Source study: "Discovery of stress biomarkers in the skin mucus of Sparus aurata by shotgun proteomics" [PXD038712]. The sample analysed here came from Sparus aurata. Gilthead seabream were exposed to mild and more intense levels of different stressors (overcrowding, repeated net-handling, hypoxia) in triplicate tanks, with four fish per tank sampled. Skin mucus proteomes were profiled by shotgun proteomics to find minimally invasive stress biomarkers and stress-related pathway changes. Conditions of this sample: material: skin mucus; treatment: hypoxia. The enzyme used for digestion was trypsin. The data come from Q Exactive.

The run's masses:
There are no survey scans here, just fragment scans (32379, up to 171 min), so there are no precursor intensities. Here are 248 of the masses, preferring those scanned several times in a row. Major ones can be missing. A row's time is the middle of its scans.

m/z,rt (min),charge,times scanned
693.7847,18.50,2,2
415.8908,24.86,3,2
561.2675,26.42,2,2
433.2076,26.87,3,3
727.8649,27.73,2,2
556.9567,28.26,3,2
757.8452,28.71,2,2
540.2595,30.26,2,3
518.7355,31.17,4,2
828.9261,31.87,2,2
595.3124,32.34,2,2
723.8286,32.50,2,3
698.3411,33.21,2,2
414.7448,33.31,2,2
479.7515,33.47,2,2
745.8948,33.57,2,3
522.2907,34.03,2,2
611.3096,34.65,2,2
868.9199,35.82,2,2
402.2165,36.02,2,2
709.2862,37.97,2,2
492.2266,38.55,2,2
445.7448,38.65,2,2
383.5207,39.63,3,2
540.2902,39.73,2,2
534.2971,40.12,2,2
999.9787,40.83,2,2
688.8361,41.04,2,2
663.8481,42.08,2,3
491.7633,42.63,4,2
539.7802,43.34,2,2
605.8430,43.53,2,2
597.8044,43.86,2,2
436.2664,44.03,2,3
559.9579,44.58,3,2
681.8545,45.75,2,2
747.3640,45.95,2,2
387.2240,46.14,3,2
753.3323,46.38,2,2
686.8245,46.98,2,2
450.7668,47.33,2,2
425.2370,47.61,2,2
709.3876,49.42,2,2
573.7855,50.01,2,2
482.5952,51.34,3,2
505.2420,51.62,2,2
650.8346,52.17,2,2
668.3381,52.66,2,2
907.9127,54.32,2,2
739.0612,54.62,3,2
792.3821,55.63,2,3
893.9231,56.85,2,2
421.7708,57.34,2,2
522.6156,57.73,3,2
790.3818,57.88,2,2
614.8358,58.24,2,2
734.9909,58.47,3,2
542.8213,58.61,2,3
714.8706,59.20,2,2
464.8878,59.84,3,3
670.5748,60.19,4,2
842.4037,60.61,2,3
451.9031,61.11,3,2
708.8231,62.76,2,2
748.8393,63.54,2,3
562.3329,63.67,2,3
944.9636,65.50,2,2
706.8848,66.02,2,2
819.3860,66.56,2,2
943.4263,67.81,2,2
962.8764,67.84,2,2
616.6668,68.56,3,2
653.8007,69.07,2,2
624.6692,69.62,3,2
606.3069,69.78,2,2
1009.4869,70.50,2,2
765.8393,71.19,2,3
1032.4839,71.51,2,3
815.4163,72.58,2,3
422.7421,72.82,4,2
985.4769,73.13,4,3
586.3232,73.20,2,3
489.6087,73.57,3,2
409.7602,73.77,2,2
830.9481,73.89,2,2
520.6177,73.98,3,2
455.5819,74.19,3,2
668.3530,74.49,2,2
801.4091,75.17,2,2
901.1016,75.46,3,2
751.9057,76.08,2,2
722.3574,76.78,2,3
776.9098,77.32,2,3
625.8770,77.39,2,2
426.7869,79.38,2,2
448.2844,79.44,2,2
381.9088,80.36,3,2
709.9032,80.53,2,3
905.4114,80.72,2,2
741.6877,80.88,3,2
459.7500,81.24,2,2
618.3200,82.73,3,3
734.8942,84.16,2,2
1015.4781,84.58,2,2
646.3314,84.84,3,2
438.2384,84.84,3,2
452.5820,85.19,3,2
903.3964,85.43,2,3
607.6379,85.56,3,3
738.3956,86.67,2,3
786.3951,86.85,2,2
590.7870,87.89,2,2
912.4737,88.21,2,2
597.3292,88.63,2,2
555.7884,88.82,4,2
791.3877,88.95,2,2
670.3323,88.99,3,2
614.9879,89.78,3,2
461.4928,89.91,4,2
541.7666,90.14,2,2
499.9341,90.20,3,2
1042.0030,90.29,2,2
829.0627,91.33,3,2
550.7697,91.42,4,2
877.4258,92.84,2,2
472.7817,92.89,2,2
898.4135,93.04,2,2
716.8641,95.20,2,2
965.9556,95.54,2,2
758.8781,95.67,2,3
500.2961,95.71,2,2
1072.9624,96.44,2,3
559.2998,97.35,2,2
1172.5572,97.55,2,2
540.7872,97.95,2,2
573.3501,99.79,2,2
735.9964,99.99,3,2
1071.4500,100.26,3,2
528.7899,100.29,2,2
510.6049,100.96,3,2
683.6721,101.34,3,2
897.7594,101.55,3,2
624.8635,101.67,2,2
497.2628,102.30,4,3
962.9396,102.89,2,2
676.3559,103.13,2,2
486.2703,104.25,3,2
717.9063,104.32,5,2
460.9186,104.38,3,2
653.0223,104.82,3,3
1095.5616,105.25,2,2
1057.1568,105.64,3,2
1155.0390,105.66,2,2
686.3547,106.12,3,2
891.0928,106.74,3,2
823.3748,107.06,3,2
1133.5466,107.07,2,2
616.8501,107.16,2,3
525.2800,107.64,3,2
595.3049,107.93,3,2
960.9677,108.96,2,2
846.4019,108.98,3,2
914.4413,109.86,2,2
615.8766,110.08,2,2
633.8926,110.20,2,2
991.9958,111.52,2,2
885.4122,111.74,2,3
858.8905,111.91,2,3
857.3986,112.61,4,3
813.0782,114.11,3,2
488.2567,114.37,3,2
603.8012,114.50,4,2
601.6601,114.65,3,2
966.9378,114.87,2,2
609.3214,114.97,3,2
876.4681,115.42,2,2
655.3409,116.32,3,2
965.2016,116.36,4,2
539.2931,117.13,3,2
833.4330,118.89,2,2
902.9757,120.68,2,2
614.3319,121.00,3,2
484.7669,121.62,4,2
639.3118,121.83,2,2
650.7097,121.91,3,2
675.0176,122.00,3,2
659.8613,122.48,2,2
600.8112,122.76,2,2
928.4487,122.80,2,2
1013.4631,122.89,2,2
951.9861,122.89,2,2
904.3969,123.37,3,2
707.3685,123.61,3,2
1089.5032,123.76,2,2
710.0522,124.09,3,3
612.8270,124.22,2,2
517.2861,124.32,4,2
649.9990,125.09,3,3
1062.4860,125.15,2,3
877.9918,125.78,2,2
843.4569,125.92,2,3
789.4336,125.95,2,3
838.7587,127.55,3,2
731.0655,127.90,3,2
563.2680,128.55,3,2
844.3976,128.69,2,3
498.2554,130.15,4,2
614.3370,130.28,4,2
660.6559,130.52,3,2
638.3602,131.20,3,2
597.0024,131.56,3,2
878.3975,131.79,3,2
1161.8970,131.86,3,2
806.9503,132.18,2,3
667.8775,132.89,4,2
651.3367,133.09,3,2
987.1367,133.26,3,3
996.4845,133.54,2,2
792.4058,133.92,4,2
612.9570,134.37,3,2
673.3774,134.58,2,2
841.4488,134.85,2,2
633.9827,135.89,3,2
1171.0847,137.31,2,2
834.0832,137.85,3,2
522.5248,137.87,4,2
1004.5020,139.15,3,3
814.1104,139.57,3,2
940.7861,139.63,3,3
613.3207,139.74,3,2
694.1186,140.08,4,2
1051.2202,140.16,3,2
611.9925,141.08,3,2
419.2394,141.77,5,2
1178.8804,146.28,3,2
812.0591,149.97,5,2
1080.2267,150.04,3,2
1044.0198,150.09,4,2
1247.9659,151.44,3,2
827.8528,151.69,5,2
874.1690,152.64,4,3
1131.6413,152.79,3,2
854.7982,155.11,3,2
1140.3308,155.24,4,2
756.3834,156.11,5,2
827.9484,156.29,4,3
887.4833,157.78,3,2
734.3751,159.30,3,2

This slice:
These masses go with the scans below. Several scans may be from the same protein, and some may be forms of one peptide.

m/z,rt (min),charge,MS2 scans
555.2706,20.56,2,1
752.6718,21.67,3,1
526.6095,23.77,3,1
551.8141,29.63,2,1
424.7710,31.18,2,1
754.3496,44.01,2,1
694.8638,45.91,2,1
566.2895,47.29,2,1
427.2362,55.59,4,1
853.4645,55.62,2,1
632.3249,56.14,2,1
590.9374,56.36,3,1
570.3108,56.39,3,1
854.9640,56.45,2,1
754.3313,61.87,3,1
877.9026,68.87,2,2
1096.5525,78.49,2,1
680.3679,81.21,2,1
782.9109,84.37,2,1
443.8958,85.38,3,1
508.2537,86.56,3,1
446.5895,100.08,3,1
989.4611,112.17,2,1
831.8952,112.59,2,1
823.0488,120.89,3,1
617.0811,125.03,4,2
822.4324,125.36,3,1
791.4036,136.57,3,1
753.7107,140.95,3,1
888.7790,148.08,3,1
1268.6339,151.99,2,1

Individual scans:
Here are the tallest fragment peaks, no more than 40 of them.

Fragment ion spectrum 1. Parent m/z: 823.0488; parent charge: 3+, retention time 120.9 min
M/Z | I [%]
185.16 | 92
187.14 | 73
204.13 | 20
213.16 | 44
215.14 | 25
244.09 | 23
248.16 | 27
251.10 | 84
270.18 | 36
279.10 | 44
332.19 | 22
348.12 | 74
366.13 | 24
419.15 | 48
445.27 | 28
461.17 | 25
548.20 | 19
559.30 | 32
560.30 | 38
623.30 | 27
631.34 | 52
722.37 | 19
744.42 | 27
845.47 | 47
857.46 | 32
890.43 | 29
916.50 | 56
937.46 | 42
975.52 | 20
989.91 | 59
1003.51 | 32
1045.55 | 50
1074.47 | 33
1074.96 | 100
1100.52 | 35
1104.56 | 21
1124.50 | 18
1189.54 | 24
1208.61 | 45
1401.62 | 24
Fragment ions: a2 at 187.14; y8 at 937.46; y9 at 1100.52; y5 at 623.30; y2 at 248.16; b2 at 215.14; y6 at 722.37
Peptide call: TLQGSVSPM(+15.99)TDSFYNTVM(+15.99)EVTK
Est. probability: 0.90

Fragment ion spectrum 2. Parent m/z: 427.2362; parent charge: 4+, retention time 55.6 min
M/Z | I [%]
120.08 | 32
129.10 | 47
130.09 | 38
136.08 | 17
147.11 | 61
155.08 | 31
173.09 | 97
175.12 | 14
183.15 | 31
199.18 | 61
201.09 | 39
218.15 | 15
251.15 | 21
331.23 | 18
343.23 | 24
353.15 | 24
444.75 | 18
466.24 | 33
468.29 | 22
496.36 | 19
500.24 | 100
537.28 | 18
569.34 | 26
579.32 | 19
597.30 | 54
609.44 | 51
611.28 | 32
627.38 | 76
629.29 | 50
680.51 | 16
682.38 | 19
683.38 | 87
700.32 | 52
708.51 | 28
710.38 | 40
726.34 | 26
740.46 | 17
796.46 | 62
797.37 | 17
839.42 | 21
Fragment ions: int LRDD at 500.24; a2 at 173.09; y6 at 683.38; y7 at 796.46; y1 at 147.11; b6 at 700.32; y1-H2O at 129.10; b2 at 201.09; y1-NH3 at 130.09; int INTH at 466.24; y5 at 569.34; int NTH at 353.15; y4 at 468.29; y3 at 331.23; b7 at 797.37; y2 at 218.15
Peptide call: AELRDDPIINTHLAK
Est. probability: 0.99

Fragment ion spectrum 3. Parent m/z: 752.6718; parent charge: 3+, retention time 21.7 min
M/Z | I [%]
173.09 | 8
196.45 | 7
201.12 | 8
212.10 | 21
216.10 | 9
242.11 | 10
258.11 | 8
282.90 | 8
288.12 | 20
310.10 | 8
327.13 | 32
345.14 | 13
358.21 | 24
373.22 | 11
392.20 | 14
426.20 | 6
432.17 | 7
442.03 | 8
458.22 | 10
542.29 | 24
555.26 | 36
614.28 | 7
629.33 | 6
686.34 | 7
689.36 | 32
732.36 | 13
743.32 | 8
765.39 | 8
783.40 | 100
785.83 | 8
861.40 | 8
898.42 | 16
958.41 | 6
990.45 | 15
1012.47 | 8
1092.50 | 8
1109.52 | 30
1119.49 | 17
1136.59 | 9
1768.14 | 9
Fragment ions: y8 at 783.40; y11^2 at 555.26; int PND at 327.13; y11 at 1109.52; y3 at 358.21; y5 at 542.29; int NP at 212.10; y9 at 898.42; y8^2 at 392.20; int SQE at 345.14; b4 at 458.22; int PGS at 242.11; int SQ at 216.10; y8-H2O at 765.39; y10 at 1012.47; int QE at 258.11; y11-NH3 at 1092.50; b2 at 201.12; b7-H2O at 743.32; int SQES at 432.17; y7 at 686.34; b6-H2O at 614.28; y6 at 629.33; b9-H2O at 958.41; int PGSPS at 426.20
Peptide call: LSQESSEQSGNPNDPGSPSPNK
Est. probability: 0.90

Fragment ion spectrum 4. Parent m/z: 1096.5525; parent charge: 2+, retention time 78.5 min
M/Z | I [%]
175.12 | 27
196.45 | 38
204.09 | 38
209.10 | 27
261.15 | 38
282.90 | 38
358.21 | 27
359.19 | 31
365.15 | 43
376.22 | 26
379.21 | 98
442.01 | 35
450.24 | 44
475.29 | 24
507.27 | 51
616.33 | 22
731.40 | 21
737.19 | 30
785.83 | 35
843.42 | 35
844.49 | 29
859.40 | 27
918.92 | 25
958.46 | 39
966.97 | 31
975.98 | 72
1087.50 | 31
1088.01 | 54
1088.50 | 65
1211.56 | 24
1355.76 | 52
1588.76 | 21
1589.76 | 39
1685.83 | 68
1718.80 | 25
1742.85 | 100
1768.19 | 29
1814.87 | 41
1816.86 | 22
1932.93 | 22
Fragment ions: y15 at 1742.85; b3 at 379.21; y17^2 at 975.98; y14 at 1685.83; b5 at 507.27; b4 at 450.24; b9 at 958.46; b14 at 1589.76; y14^2 at 843.42; y3-NH3 at 359.19; y17-H2O^2 at 966.97; y7 at 844.49; b15^2 at 859.40; int HA at 209.10; y3-H2O at 358.21; y3 at 376.22; y4 at 475.29; y17-H2O at 1932.93; b16 at 1816.86; y13 at 1588.76; y6 at 731.40
Peptide call: LQHAGPPQEMQMLQQVQTK
Est. probability: 0.99

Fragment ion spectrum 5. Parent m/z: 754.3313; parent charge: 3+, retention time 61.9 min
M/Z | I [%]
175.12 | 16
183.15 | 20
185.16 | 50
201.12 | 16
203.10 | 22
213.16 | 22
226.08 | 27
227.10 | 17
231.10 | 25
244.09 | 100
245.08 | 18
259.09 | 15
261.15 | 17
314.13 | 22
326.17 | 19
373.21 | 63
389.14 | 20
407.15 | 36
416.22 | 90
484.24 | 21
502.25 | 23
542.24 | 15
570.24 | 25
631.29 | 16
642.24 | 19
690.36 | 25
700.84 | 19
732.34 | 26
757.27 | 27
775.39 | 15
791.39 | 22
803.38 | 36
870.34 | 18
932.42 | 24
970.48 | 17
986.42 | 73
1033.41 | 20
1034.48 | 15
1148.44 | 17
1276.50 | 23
Fragment ions: y9-NH3 at 986.42; y3 at 373.21; y7 at 803.38; y6 at 732.34; int PIDED at 570.24; b2 at 231.10; y8 at 932.42; y4 at 502.25; a2 at 203.10; b3-H2O at 314.13; y4-H2O at 484.24; int PID at 326.17; y5 at 631.29; b5-H2O at 542.24
Peptide call: TETVEEPIDEDAEATEEPEK
Est. probability: 0.90

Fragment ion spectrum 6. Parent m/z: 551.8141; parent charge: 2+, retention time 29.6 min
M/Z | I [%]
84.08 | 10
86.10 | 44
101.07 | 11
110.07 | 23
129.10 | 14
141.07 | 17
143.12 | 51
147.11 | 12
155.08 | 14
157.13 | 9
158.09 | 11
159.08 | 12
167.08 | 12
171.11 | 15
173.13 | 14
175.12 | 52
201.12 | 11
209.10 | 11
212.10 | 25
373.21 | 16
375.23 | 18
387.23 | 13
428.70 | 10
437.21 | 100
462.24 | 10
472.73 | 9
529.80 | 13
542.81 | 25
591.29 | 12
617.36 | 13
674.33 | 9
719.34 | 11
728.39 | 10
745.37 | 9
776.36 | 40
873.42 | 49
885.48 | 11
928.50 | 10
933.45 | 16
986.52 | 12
Fragment ions: y1 at 175.12; immonium L/I at 86.10; prec-H2O^2 at 542.81; y3 at 375.23; a2 at 173.13; y6^2 at 387.23; y5 at 617.36; y8-NH3 at 986.52; b2 at 201.12; y7-NH3 at 885.48; y1-NH3 at 158.09; b8 at 928.50; b6 at 728.39
Peptide call: VTERLESLR
Est. probability: 0.99

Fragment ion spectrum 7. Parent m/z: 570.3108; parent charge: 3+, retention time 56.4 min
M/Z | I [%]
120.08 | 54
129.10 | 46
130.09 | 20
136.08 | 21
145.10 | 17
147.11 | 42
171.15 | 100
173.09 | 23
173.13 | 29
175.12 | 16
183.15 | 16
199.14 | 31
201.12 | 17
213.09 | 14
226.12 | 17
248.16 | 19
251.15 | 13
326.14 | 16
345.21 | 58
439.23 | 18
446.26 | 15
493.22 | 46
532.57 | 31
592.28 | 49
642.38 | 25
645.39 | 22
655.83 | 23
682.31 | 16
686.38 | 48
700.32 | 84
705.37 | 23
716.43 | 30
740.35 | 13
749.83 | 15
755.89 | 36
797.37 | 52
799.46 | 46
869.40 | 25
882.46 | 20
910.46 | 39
Fragment ions: a2 at 171.15; y3 at 345.21; y1-H2O at 129.10; y1 at 147.11; y14^2 at 755.89; b2 at 199.14; y6 at 642.38; y12^2 at 655.83; y1-NH3 at 130.09; y2 at 248.16; y4 at 446.26
Peptide call: VVSISSDHLEPVTPTK
Est. probability: 0.90
Probable second peptide in the scan: AELRDDPIISTHLTK, charge 3, m/z 570.31; its peaks: y6 at 686.38; b6 at 700.32; b7 at 797.37; y7 at 799.46; b8 at 910.46

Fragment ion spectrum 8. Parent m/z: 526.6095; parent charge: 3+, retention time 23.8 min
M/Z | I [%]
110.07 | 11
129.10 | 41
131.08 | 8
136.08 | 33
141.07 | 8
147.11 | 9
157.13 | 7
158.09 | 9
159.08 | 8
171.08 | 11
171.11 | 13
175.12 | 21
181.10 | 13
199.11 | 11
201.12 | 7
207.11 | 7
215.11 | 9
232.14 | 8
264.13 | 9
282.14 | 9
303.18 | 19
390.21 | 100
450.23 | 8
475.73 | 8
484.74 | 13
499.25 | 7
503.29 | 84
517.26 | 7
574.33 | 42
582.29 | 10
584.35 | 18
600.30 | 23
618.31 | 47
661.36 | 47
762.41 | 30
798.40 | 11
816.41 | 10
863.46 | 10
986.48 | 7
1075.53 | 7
Fragment ions: y4 at 390.21; y5 at 503.29; y7 at 661.36; b6 at 618.31; y6 at 574.33; y8 at 762.41; b6-H2O at 600.30; y1 at 175.12; y3 at 303.18; int TP-CO at 171.11; int TP-H2O at 181.10; b8-H2O at 798.40; int TP at 199.11; y9 at 863.46; b8 at 816.41; y2-NH3 at 215.11; y1-NH3 at 158.09; int SA at 159.08; int SA-CO at 131.08; y2 at 232.14; int SA-H2O at 141.07; b9-H2O^2 at 450.23; int IS at 201.12; b5-H2O at 499.25; b10-H2O at 986.48; b11 at 1075.53; b5 at 517.26
Peptide call: KADTTTPTTSAISAGR
Est. probability: 0.99

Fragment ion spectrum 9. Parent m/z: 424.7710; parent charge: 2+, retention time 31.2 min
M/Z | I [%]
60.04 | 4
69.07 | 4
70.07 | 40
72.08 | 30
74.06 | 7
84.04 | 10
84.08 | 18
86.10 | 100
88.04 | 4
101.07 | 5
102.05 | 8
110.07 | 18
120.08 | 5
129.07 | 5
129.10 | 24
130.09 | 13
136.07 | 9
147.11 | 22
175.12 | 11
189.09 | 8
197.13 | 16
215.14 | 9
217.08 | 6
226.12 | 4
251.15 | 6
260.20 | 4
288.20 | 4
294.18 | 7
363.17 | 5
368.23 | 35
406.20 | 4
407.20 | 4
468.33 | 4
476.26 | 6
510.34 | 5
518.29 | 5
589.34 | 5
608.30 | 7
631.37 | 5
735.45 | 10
Fragment ions: immonium L/I at 86.10; immonium P at 70.07; y6^2 at 368.23; y1-H2O at 129.10; y1 at 147.11; immonium K-NH3 at 84.08; immonium H at 110.07; y1-NH3 at 130.09; immonium Q-NH3 at 84.04; y6 at 735.45; b4 at 476.26; int HL at 251.15; b5 at 589.34; y4 at 510.34; immonium Q at 101.07; int PQH at 363.17; int PQ at 226.12; y2 at 260.20
Peptide call: IPQHLLK
Est. probability: 0.99

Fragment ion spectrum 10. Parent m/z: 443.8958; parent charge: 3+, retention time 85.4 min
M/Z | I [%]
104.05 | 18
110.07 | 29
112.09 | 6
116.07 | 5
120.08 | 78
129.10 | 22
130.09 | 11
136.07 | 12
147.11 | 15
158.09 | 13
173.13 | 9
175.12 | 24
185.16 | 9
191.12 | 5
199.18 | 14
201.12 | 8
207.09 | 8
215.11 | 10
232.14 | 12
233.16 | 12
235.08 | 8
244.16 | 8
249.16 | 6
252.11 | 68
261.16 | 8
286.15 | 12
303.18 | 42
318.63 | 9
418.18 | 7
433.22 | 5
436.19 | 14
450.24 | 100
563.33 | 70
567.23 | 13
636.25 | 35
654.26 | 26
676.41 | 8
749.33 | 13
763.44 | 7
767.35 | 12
Fragment ions: y4 at 450.24; immonium F at 120.08; y5 at 563.33; b2 at 252.11; y3 at 303.18; b6-H2O at 636.25; immonium H at 110.07; b6 at 654.26; y1 at 175.12; immonium M at 104.05; b4 at 436.19; b7-H2O at 749.33; y1-NH3 at 158.09; b5 at 567.23; y3-NH3 at 286.15; y2 at 232.14; b7 at 767.35; int LF-CO at 233.16; y2-NH3 at 215.11; b6-H2O^2 at 318.63; int SI-CO at 173.13; y6 at 676.41; int LF at 261.16; b2-NH3 at 235.08; int SI at 201.12; y7 at 763.44; b4-H2O at 418.18; immonium R-NH3 at 112.09; y4-NH3 at 433.22
Peptide call: HNPSMSILFAGR
Est. probability: 0.99

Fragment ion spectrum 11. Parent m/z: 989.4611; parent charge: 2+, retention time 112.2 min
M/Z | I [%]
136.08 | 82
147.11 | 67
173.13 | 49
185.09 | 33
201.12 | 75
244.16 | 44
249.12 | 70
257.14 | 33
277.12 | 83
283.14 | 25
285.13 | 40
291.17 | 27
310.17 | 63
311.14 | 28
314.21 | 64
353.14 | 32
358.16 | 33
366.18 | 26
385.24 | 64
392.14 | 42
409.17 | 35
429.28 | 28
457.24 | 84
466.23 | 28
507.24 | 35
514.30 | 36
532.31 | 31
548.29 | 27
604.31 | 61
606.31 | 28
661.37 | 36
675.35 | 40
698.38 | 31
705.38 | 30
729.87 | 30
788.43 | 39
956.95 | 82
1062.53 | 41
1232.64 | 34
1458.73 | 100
Fragment ions: y14 at 1458.73; b2 at 277.12; a2 at 249.12; y1 at 147.11; b3 at 392.14; y10 at 1062.53; y5 at 507.24; y12 at 1232.64; int DLE at 358.16; y7 at 705.38; y14^2 at 729.87; y6 at 606.31; y3 at 291.17
Peptide call: FEDQPEGIDLEVVTDSGK
Est. probability: 0.90

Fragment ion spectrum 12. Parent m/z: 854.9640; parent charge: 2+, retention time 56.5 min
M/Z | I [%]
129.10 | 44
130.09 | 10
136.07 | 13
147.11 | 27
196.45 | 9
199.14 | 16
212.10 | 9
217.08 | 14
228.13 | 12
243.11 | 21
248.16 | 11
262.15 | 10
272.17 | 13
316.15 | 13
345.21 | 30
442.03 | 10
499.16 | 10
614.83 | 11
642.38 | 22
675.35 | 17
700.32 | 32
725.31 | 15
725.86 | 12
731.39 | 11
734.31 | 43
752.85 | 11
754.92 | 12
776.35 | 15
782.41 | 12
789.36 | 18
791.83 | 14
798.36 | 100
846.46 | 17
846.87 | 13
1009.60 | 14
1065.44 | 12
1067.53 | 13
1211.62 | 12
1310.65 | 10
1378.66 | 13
Same neutral mass as scan 7, in a different charge state and at about the same time. Shared peaks include that scan's b2, y1, y2, y3 and y6.
Fragment ions: y1-H2O at 129.10; y3 at 345.21; y1 at 147.11; y6 at 642.38; b2 at 199.14; b10 at 1067.53; y2 at 248.16; y12 at 1310.65; y1-NH3 at 130.09
Peptide call: VVSISSDHLEPVTPTK
Est. probability: 0.90
Also possible: AELRDDPIISTHLTK, probability 0.05

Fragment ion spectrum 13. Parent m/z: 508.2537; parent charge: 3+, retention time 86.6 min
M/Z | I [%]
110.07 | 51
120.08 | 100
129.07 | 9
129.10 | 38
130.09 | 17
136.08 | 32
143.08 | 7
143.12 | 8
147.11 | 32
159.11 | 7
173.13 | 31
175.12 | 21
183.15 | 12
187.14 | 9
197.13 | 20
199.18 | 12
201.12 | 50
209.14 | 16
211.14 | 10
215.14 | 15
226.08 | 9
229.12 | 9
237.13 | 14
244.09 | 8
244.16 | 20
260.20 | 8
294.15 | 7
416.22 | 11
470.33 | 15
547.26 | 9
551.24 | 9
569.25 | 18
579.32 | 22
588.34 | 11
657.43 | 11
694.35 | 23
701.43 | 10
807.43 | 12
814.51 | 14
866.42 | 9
Fragment ions: immonium F at 120.08; immonium H at 110.07; int LD-CO at 201.12; y1-H2O at 129.10; y1 at 147.11; y5 at 694.35; y4 at 579.32; b5 at 569.25; y1-NH3 at 130.09; a2 at 209.14; b2 at 237.13; y6 at 807.43; int LD at 229.12; b5-H2O at 551.24
Peptide call: HVMNSFLDFREK
Est. probability: 0.99

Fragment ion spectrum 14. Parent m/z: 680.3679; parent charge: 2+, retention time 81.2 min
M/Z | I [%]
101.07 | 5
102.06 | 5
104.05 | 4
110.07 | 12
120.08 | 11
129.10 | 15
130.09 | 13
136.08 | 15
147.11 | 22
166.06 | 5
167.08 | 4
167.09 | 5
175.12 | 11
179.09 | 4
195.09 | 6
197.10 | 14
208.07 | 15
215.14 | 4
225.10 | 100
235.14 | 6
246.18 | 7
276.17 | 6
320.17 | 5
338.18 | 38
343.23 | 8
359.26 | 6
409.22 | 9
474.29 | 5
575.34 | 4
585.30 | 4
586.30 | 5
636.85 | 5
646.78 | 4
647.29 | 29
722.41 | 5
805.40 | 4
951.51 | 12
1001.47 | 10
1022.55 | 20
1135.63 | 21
Fragment ions: b2 at 225.10; b3 at 338.18; y1 at 147.11; y10 at 1135.63; y9 at 1022.55; y1-H2O at 129.10; a2 at 197.10; y1-NH3 at 130.09; immonium H at 110.07; y8 at 951.51; immonium F at 120.08; b9 at 1001.47; b4 at 409.22; y2 at 246.18; y3 at 359.26; y6 at 722.41; b3-H2O at 320.17; immonium Q at 101.07; y11^2 at 636.85; y4 at 474.29; y5 at 575.34
Peptide call: SHLATQFTDLVK
Est. probability: 0.99

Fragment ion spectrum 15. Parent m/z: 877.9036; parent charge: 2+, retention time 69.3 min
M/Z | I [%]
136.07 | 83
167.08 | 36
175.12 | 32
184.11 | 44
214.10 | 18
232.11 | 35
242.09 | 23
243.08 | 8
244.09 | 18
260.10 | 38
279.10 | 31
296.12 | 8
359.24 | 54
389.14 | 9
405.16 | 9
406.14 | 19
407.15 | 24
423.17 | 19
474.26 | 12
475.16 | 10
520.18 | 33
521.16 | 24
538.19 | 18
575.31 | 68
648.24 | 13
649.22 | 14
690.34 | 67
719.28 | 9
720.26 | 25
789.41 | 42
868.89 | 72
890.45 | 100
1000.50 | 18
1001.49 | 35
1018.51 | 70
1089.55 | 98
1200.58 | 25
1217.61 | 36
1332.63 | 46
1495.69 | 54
Fragment ions: y8 at 890.45; y10 at 1089.55; immonium Y at 136.07; prec-H2O^2 at 868.89; y9 at 1018.51; y5 at 575.31; y6 at 690.34; y3 at 359.24; y13 at 1495.69; y12 at 1332.63; y7 at 789.41; b2 at 260.10; y11 at 1217.61; a2 at 232.11; y9-NH3 at 1001.49; b4-H2O at 520.18; y1 at 175.12; int YD at 279.10; b6-NH3 at 720.26; y11-NH3 at 1200.58; int YDQ at 407.15; b4-NH3 at 521.16; b2-H2O at 242.09; b3-NH3 at 406.14; b3 at 423.17; int DQ at 244.09; b4 at 538.19; y9-H2O at 1000.50; b5-NH3 at 649.22; b5-H2O at 648.24; y4 at 474.26; b3-H2O at 405.16; b6-H2O at 719.28; b2-NH3 at 243.08
Peptide call: QMYDQAQTVDTDALR
Est. probability: 0.99

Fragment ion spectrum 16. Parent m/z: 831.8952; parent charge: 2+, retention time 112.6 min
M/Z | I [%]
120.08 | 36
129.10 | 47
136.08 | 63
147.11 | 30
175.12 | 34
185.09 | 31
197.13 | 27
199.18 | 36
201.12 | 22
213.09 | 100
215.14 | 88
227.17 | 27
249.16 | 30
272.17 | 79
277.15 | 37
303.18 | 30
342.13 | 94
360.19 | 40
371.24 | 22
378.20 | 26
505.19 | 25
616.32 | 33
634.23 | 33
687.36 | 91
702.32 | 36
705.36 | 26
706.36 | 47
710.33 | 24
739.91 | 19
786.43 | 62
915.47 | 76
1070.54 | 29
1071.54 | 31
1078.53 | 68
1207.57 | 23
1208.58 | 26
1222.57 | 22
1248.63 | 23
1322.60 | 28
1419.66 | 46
Fragment ions: int PD at 213.09; int PDE at 342.13; y6 at 687.36; a2 at 215.14; y2 at 272.17; y8 at 915.47; y9 at 1078.53; immonium Y at 136.08; y7 at 786.43; y12 at 1419.66; y1 at 175.12; y5 at 616.32; int PDEYE at 634.23; int PD-CO at 185.09; y11 at 1322.60; int VP at 197.13; y10 isotope at 1208.58; int PDEY at 505.19; y12^2 at 710.33; y10 at 1207.57; y3 at 371.24
Peptide call: ELPDEYEVANMVPR with an M+1 precursor
Est. probability: 0.90

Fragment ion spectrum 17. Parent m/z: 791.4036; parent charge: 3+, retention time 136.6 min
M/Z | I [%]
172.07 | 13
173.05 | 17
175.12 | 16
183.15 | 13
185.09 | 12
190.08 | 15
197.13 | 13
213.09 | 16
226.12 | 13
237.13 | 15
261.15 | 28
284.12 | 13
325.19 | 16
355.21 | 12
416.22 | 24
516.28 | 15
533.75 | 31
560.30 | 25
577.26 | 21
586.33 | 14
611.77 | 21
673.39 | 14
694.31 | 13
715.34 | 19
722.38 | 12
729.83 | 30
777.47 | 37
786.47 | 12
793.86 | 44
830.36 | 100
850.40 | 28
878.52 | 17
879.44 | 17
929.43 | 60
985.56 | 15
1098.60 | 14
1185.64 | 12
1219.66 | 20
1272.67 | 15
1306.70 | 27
Fragment ions: b7 at 830.36; b8 at 929.43; b14^2 at 793.86; b9^2 at 533.75; b13^2 at 729.83; y2 at 261.15; b15^2 at 850.40; y12 at 1306.70; y5 at 560.30; b11-H2O^2 at 611.77; b10^2 at 577.26; y11 at 1219.66; b6 at 715.34; y9 at 985.56; int VH at 237.13; y6 at 673.39; b12^2 at 694.31; y13^2 at 722.38; y7 at 786.47
Peptide call: TRDVQDDVHSSFAQLLGELNK
Est. probability: 0.90

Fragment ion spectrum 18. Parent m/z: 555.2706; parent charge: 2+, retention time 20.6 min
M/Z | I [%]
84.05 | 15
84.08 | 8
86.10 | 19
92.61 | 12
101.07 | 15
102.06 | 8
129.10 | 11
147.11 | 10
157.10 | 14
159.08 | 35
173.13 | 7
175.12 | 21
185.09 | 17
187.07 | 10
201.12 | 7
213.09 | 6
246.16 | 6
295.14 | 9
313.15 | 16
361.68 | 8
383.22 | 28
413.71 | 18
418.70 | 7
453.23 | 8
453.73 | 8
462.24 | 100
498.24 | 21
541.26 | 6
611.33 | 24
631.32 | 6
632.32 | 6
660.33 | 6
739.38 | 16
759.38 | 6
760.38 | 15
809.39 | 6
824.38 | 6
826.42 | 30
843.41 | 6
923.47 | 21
Fragment ions: y8^2 at 462.24; a2 at 159.08; y7 at 826.42; y3 at 383.22; y5 at 611.33; y8 at 923.47; y1 at 175.12; y4 at 498.24; immonium L/I at 86.10; y7^2 at 413.71; int PS at 185.09; int PSQ at 313.15; y6 at 739.38; immonium Q-NH3 at 84.05; immonium Q at 101.07; int PS-CO at 157.10; b2 at 187.07; int PSQ-H2O at 295.14; y6-NH3^2 at 361.68; y8-H2O^2 at 453.23; y8-NH3^2 at 453.73; y7-NH3 at 809.39; int PSQLD at 541.26; y2 at 246.16
Peptide call: DAPSQLDHAR
Est. probability: 0.99

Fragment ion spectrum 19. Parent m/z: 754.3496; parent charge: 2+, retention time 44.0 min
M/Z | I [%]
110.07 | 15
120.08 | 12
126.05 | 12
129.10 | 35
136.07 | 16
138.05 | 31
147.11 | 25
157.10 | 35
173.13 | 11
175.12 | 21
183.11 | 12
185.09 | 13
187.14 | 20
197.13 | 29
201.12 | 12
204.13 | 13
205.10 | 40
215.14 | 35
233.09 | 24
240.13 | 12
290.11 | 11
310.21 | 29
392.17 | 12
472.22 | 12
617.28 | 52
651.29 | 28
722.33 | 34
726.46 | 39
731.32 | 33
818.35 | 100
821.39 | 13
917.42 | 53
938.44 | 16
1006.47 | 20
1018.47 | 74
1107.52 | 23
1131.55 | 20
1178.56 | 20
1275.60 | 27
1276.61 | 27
Fragment ions: y7 at 818.35; y9 at 1018.47; y8 at 917.42; y5 at 617.28; a2 at 205.10; int LT at 215.14; y6 at 731.32; int LT-H2O at 197.13; y12 isotope at 1276.61; y12 at 1275.60; b2 at 233.09; y1 at 175.12; int LT-CO at 187.14; y10 at 1131.55; int SL-H2O at 183.11; y3 at 392.17; int SL at 201.12; b5-H2O at 472.22; b3 at 290.11; int SL-CO at 173.13
Peptide call: TMGSLTVSNPQGC(+57.02)R
Est. probability: 0.99

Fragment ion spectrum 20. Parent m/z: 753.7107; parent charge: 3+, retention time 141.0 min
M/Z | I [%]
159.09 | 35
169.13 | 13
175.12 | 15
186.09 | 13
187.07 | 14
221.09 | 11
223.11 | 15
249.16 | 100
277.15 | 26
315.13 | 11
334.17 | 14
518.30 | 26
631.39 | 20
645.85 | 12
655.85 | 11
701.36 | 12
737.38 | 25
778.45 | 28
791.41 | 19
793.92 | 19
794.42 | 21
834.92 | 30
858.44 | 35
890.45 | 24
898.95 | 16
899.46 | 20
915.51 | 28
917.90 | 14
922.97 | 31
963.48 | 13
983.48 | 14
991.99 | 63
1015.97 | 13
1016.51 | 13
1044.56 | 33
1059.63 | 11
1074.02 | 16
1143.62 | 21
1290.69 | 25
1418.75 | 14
Fragment ions: a2 at 249.16; y17^2 at 991.99; y9 at 1044.56; y14^2 at 834.92; y8 at 915.51; y7 at 778.45; y5 at 518.30; b2 at 277.15; y11 at 1290.69; y15-NH3^2 at 890.45; y10 at 1143.62; y6 at 631.39; y15^2 isotope at 899.46; y13^2 at 791.41; y15^2 at 898.95; b3 at 334.17; y17-NH3^2 at 983.48; y12 at 1418.75; int GE at 187.07; y16^2 at 963.48; y11^2 at 645.85; y12-NH3^2 at 701.36; int YG at 221.09; int GEQ at 315.13
Peptide call: LYGEQSYQFVEHFLGGTRK
Est. probability: 0.99

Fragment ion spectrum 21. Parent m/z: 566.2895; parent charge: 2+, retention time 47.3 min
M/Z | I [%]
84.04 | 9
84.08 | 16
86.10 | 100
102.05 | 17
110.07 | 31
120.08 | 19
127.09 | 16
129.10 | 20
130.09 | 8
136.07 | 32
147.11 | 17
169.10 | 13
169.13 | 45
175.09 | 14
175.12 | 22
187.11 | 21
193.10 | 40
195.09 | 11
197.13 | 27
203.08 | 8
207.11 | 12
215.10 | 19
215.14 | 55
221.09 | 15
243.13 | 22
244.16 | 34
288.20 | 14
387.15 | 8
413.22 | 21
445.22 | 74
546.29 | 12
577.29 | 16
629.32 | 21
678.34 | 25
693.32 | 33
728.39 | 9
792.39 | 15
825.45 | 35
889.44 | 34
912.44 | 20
Fragment ions: immonium L/I at 86.10; y7^2 at 445.22; a2 at 215.14; y7-CH4SO at 825.45; y7 at 889.44; y5 at 693.32; b2 at 243.13; y1 at 175.12; y5-CH4SO at 629.32; y7-CH4SO^2 at 413.22; immonium E at 102.05; y6 at 792.39; y2 at 288.20; y4 at 546.29; y6-CH4SO at 728.39; immonium E-H2O at 84.04
Peptide call: LEPVM(+15.99)EELR
Est. probability: 0.99

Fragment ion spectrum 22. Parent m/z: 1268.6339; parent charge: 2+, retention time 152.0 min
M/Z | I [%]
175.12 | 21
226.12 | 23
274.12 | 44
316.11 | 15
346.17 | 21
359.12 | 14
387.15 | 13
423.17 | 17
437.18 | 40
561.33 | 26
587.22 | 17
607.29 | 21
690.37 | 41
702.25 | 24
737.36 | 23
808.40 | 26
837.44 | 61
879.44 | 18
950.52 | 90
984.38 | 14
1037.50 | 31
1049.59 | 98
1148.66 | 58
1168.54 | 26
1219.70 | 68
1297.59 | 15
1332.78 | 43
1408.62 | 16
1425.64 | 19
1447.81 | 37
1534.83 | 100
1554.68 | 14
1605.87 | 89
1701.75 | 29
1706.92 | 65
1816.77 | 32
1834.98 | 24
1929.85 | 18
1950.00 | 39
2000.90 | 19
Fragment ions: y14 at 1534.83; y9 at 1049.59; y8 at 950.52; y15 at 1605.87; y11 at 1219.70; y16 at 1706.92; y7 at 837.44; y10 at 1148.66; y12 at 1332.78; y6 at 690.37; y18 at 1950.00; y13 at 1447.81; y5 at 561.33; y17 at 1834.98; b7 at 702.25; y1 at 175.12; b6 at 587.22; int DAE at 316.11; b10-H2O at 984.38; int GDDA at 359.12; b4 at 387.15
Peptide call: VGDDAEDQTASDLAVVLFETATLR
Est. probability: 0.90
Probable second peptide in the scan: LC(+57.02)YVALDFEQEMGTAASSSSLEK, charge 2, m/z 1268.58; its peaks: b2 at 274.12; b3 at 437.18; b5 at 607.29; y7 at 737.36; y8 at 808.40; y9 at 879.44; y11 at 1037.50; y12 at 1168.54; y13 at 1297.59; y14 at 1425.64; y15 at 1554.68; y16 at 1701.75; y17 at 1816.77; y18 at 1929.85; y19 at 2000.90

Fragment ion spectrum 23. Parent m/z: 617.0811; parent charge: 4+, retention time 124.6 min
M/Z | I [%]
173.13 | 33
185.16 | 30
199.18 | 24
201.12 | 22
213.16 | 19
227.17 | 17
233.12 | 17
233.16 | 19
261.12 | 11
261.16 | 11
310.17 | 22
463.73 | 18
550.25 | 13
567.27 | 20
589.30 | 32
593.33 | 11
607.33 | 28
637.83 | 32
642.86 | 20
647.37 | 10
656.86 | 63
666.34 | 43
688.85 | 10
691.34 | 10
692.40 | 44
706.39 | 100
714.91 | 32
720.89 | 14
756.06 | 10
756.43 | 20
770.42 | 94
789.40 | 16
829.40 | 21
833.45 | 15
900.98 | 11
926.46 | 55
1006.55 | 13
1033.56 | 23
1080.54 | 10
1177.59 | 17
Fragment ions: b12^2 at 706.39; b13^2 at 770.42; b11^2 at 656.86; y7 at 926.46; y5 at 666.34; a2 at 173.13; b10^2 at 607.33; b2 at 201.12; y2 at 310.17; y6 at 829.40; y4 at 567.27; y7^2 at 463.73; int PY-CO at 233.12; y19^3 at 789.40; y4-NH3 at 550.25; int PY at 261.12
Peptide call: VTERLESLREVVQPYVQEYK
Est. probability: 0.99

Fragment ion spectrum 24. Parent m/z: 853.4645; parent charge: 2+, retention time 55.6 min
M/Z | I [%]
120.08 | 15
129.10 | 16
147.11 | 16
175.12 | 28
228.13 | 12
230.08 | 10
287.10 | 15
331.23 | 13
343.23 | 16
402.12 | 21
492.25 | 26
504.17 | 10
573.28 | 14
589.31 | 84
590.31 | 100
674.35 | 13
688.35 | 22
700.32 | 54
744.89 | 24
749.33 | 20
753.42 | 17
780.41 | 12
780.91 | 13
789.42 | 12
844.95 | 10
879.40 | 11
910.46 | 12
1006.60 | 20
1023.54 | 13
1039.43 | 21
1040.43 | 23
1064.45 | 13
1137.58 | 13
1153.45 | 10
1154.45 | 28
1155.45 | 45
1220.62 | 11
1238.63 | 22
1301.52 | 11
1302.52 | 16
Same neutral mass as scan 2, in a different charge state and at about the same time. Recurring here: that scan's b6, y1 and y3.
Fragment ions: b6 at 700.32; b13^2 at 744.89; b12^2 at 688.35; b11 at 1238.63; y9 at 1006.60; y13^2 at 753.42; y1 at 147.11; y1-H2O at 129.10; b10 at 1137.58; b9 at 1023.54; y3 at 331.23; b14^2 isotope at 780.91; b8 at 910.46; b14^2 at 780.41; b11-H2O at 1220.62; prec-NH3^2 at 844.95
Peptide call: AELRDDPIINTHLAK
Est. probability: 0.99

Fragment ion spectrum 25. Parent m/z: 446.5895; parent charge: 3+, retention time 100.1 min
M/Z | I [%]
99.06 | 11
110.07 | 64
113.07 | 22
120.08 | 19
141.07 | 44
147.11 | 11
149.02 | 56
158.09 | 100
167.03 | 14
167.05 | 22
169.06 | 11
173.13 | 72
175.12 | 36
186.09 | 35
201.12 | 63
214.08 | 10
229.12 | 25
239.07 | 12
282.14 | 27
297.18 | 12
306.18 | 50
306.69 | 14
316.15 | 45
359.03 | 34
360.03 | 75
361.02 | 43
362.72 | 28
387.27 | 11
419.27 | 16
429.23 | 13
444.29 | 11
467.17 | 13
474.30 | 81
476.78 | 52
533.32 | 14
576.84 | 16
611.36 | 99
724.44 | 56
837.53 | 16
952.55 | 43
Fragment ions: a2 at 158.09; y5 at 611.36; y4 at 474.30; int SI-CO at 173.13; immonium H at 110.07; int SI at 201.12; y6 at 724.44; y8^2 at 476.78; y5^2 at 306.18; int SID at 316.15; y8 at 952.55; y1 at 175.12; b2 at 186.09; y6^2 at 362.72; int ID at 229.12; y10^2 at 576.84; y7 at 837.53; y7^2 at 419.27; y9^2 at 533.32; int SIDI at 429.23; y5-H2O^2 at 297.18; b2-NH3 at 169.06; y3 at 387.27
Peptide call: NASIDILHSIVR
Est. probability: 0.99

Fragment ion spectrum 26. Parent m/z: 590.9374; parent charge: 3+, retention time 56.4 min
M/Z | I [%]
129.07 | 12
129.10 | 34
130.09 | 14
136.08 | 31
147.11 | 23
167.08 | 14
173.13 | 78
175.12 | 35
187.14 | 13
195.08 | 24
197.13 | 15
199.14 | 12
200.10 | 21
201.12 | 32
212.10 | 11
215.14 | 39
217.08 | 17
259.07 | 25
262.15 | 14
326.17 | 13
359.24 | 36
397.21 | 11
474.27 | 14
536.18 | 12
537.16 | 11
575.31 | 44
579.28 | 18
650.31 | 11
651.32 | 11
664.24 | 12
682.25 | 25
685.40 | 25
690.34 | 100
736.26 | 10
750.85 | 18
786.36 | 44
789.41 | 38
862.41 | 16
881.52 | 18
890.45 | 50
Against scan 15, this peptide measures about 16.00 Da heavier. Recurring here: that scan's y1, y3, y4, y5, y6, y7 and y8.
Fragment ions: y6 at 690.34; int TV-CO at 173.13; y8 at 890.45; y5 at 575.31; y7 at 789.41; y3 at 359.24; y1 at 175.12; int TV at 201.12; immonium Y at 136.08; b2-NH3 at 259.07; b5 at 682.25; int QA at 200.10; int DT at 217.08; y4 at 474.27; b5-H2O at 664.24; b4-H2O at 536.18; b2-CH4SO at 212.10; b4-NH3 at 537.16; b6-NH3 at 736.26
Peptide call: QM(+15.99)YDQAQTVDTDALR
Est. probability: 0.99

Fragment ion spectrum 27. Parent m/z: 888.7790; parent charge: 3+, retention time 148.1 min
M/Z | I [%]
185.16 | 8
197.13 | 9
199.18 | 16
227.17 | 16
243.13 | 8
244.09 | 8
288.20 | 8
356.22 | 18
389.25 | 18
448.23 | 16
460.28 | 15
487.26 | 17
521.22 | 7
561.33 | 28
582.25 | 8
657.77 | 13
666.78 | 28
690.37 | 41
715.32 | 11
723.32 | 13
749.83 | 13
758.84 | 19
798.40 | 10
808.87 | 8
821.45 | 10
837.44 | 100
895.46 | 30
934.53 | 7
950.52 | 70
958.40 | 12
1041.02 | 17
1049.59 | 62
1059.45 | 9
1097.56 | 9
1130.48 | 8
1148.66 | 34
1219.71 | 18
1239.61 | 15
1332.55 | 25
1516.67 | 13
Relative to scan 22, this peptide measures about 128.06 Da heavier. Shared peaks include scan 22's y5, y6, y7, y8, y9 and y10.
Fragment ions: y7 at 837.44; y8 at 950.52; y9 at 1049.59; y6 at 690.37; y10 at 1148.66; b13^2 at 666.78; y5 at 561.33; b13 at 1332.55; b15^2 at 758.84; y3 at 389.25; y4 at 460.28; b14^2 at 723.32; b13-H2O^2 at 657.77; b15-H2O^2 at 749.83; b15 at 1516.67; b9 at 958.40; b7 at 715.32; b10 at 1059.45; int DQ at 244.09; b11 at 1130.48; y2 at 288.20; b10-H2O^2 at 521.22
Peptide call: KVGDDAEDQTASDLAVVLFETATLR
Est. probability: 0.90
Probable second peptide in the scan: LLELLGTLDRWINETPPVDQPSR, charge 3, m/z 888.15; its peaks: b2 at 227.17; b3 at 356.22; y4 at 487.26; y7 at 798.40; y8 at 895.46

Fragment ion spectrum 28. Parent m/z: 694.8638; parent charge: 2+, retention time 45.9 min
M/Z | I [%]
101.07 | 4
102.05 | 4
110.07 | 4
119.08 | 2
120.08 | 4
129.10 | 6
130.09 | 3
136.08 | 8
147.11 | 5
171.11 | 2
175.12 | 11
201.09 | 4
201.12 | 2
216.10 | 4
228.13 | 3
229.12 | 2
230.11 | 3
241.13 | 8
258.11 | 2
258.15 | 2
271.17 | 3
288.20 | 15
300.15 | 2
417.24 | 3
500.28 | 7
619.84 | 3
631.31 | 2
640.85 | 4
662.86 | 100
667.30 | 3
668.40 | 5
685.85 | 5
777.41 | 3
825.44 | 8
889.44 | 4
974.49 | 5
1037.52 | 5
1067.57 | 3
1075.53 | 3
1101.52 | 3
Compared with scan 21, the neutral mass is about 257.15 Da heavier. The peaks in common include that scan's y1, y2 and y7. Shifted by that mass: that scan's b2 to 500.28 (b4 here).
Fragment ions: prec-CH4SO^2 at 662.86; y2 at 288.20; y1 at 175.12; b2-NH3 at 241.13; y7-CH4SO at 825.44; b4 at 500.28; prec-H2O^2 at 685.85; b9-CH4SO at 1037.52; immonium E at 102.05; y7 at 889.44; b9 at 1101.52; y2-NH3 at 271.17; y9-CH4SO at 1067.57; y3 at 417.24; b2 at 258.15
Peptide call: TRLEPVM(+15.99)EELR
Est. probability: 0.99

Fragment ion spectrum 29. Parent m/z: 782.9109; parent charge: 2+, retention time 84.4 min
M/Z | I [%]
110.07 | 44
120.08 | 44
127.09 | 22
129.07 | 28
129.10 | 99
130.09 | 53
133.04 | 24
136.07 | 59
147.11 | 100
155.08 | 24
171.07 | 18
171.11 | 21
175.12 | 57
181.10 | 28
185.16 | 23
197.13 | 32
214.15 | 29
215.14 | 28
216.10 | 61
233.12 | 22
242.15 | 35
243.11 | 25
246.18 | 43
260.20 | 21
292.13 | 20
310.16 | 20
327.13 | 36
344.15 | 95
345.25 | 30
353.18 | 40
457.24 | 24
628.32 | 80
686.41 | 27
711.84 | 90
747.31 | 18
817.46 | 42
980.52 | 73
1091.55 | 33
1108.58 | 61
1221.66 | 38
Fragment ions: y1 at 147.11; y1-H2O at 129.10; b3 at 344.15; y8 at 980.52; y9 at 1108.58; b2 at 216.10; immonium Y at 136.07; y1-NH3 at 130.09; y2 at 246.18; y7 at 817.46; y10 at 1221.66; b3-NH3 at 327.13; int QL at 242.15; y9-NH3 at 1091.55; y3 at 345.25; int QL-CO at 214.15; y6 at 686.41; int NQ at 243.11; b4 at 457.24; int QY at 292.13
Peptide call: TNQLQYMQNVVVK
Est. probability: 0.99

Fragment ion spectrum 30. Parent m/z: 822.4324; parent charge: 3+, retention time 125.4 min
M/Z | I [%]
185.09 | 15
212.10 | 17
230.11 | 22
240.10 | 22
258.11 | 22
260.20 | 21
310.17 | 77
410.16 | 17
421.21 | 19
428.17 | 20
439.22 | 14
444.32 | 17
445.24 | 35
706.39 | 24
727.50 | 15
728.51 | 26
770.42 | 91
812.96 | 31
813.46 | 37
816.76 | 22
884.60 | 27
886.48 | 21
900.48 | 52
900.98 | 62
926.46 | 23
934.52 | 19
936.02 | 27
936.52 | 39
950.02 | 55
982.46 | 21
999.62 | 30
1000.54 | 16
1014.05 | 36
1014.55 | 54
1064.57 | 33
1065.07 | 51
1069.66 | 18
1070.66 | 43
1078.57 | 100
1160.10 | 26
Same neutral mass as scan 23, at another charge. The peaks in common include that scan's b12^2, b13^2, y2 and y7.
Fragment ions: b18^2 at 1078.57; b13^2 at 770.42; y2 at 310.17; b15^2 isotope at 900.98; b16^2 at 950.02; b17^2 isotope at 1014.55; b15^2 at 900.48; b17^2 at 1014.05; b19^2 at 1160.10; b12^2 at 706.39; y7 at 926.46; int QE at 258.11; prec-NH3^3 at 816.76; int QE-CO at 230.11; int QE-H2O at 240.10; y3-H2O at 421.21; y3 at 439.22
Peptide call: VTERLESLREVVQPYVQEYK
Est. probability: 0.90

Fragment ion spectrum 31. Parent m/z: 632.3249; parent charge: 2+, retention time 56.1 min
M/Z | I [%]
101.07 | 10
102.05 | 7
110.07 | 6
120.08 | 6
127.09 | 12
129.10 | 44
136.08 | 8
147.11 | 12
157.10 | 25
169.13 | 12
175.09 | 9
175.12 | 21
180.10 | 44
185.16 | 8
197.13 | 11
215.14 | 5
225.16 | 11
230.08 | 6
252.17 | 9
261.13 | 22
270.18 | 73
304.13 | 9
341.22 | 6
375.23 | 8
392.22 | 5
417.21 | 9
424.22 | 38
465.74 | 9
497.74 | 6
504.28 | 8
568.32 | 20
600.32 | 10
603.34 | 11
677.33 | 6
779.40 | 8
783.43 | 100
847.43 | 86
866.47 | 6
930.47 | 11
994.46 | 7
Fragment ions: y7-CH4SO at 783.43; y7 at 847.43; b3 at 270.18; a2 at 129.10; y7^2 at 424.22; b2 at 157.10; int LM(+15.99) at 261.13; y1 at 175.12; y8-CH4SO at 930.47; y5 at 603.34; prec-CH4SO^2 at 600.32; b3-H2O at 252.17; b4 at 417.21; y8-CH4SO^2 at 465.74; y4 at 504.28; y3 at 375.23; y8 at 994.46; immonium E at 102.05; y8^2 at 497.74; y7-CH4SO^2 at 392.22
Peptide call: GVLM(+15.99)PM(+15.99)VETVR
Est. probability: 0.99

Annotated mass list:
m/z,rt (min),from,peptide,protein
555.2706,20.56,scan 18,DAPSQLDHAR,apoa1
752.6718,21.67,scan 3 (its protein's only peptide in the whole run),LSQESSEQSGNPNDPGSPSPNK,TBC1D2B (rests on one peptide)
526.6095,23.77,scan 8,KADTTTPTTSAISAGR,BRD3
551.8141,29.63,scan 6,VTERLESLR,apoa1
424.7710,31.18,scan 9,IPQHLLK,Serpin B6 (A0A671Z396)
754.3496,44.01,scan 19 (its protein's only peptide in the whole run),TMGSLTVSNPQGC(+57.02)R,IRF5 (rests on one peptide)
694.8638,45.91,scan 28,TRLEPVM(+15.99)EELR,apoa1
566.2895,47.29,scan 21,LEPVM(+15.99)EELR,apoa1
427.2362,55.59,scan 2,AELRDDPIINTHLAK,PSMD11
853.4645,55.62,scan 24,AELRDDPIINTHLAK,PSMD11
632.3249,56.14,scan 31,GVLM(+15.99)PM(+15.99)VETVR,a variant or close relative of apoa1
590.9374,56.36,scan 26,QM(+15.99)YDQAQTVDTDALR,apoa1
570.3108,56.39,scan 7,VVSISSDHLEPVTPTK,SUPT5H
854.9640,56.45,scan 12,VVSISSDHLEPVTPTK,SUPT5H
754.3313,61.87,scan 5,TETVEEPIDEDAEATEEPEK,HSP90B1
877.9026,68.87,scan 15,QMYDQAQTVDTDALR,apoa1
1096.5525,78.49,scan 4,LQHAGPPQEMQMLQQVQTK,Serpin B6 (A0A671Z396)
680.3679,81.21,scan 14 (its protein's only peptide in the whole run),SHLATQFTDLVK,Protein FAM111A-like (A0A671VMC5) (rests on one peptide)
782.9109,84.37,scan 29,TNQLQYMQNVVVK,BRD3
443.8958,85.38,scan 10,HNPSMSILFAGR,Serpin B6 (A0A671Z396)
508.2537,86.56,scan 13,HVMNSFLDFREK,ACY1
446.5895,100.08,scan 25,NASIDILHSIVR,PSMD11
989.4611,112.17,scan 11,FEDQPEGIDLEVVTDSGK,SUPT5H
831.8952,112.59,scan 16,ELPDEYEVANMVPR with an M+1 precursor,tjp3
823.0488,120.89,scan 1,TLQGSVSPM(+15.99)TDSFYNTVM(+15.99)EVTK,apoa1
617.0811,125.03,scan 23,VTERLESLREVVQPYVQEYK,apoa1
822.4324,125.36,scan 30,VTERLESLREVVQPYVQEYK,apoa1
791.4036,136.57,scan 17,TRDVQDDVHSSFAQLLGELNK,Serpin B6 (A0A671Z396)
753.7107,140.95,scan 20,LYGEQSYQFVEHFLGGTRK,Serpin B6 (A0A671Z396)
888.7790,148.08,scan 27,KVGDDAEDQTASDLAVVLFETATLR,HSP90B1
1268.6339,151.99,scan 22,VGDDAEDQTASDLAVVLFETATLR,HSP90B1

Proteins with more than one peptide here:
- Scans 1, 6, 15, 18, 21, 23, 26, 28, 30 and 31: 8 peptides of Apolipoprotein A-I (apoa1, O42175) or of its close relatives.
- Scans 2, 24 and 25: 2 peptides of Proteasome 26S subunit, non-ATPase 11b (PSMD11, A0A671XNT5). These scans cover residues 21-32 and 311-325 of its 422 residues.
- Scans 4, 9, 10, 17 and 20: 5 peptides of Serpin B6 (LOC115569725, A0A671Z396). These scans cover residues 69-94, 104-124, 137-155 and 409-420 of its 425 residues.
- Scans 5, 22 and 27: 3 peptides of Endoplasmin (HSP90B1, A0A671XH81). These scans cover residues 286-305 and 705-729 of its 840 residues.
- Scans 7, 11 and 12: 2 peptides of Transcription elongation factor SPT5 (SUPT5H, A0A671TUX4). These scans cover residues 397-414 and 1026-1041 of its 1090 residues.
- Scans 8 and 29: 2 peptides of Bromodomain containing 3 (BRD3, A0A671TN89). These scans cover residues 11-23 and 205-220 of its 650 residues.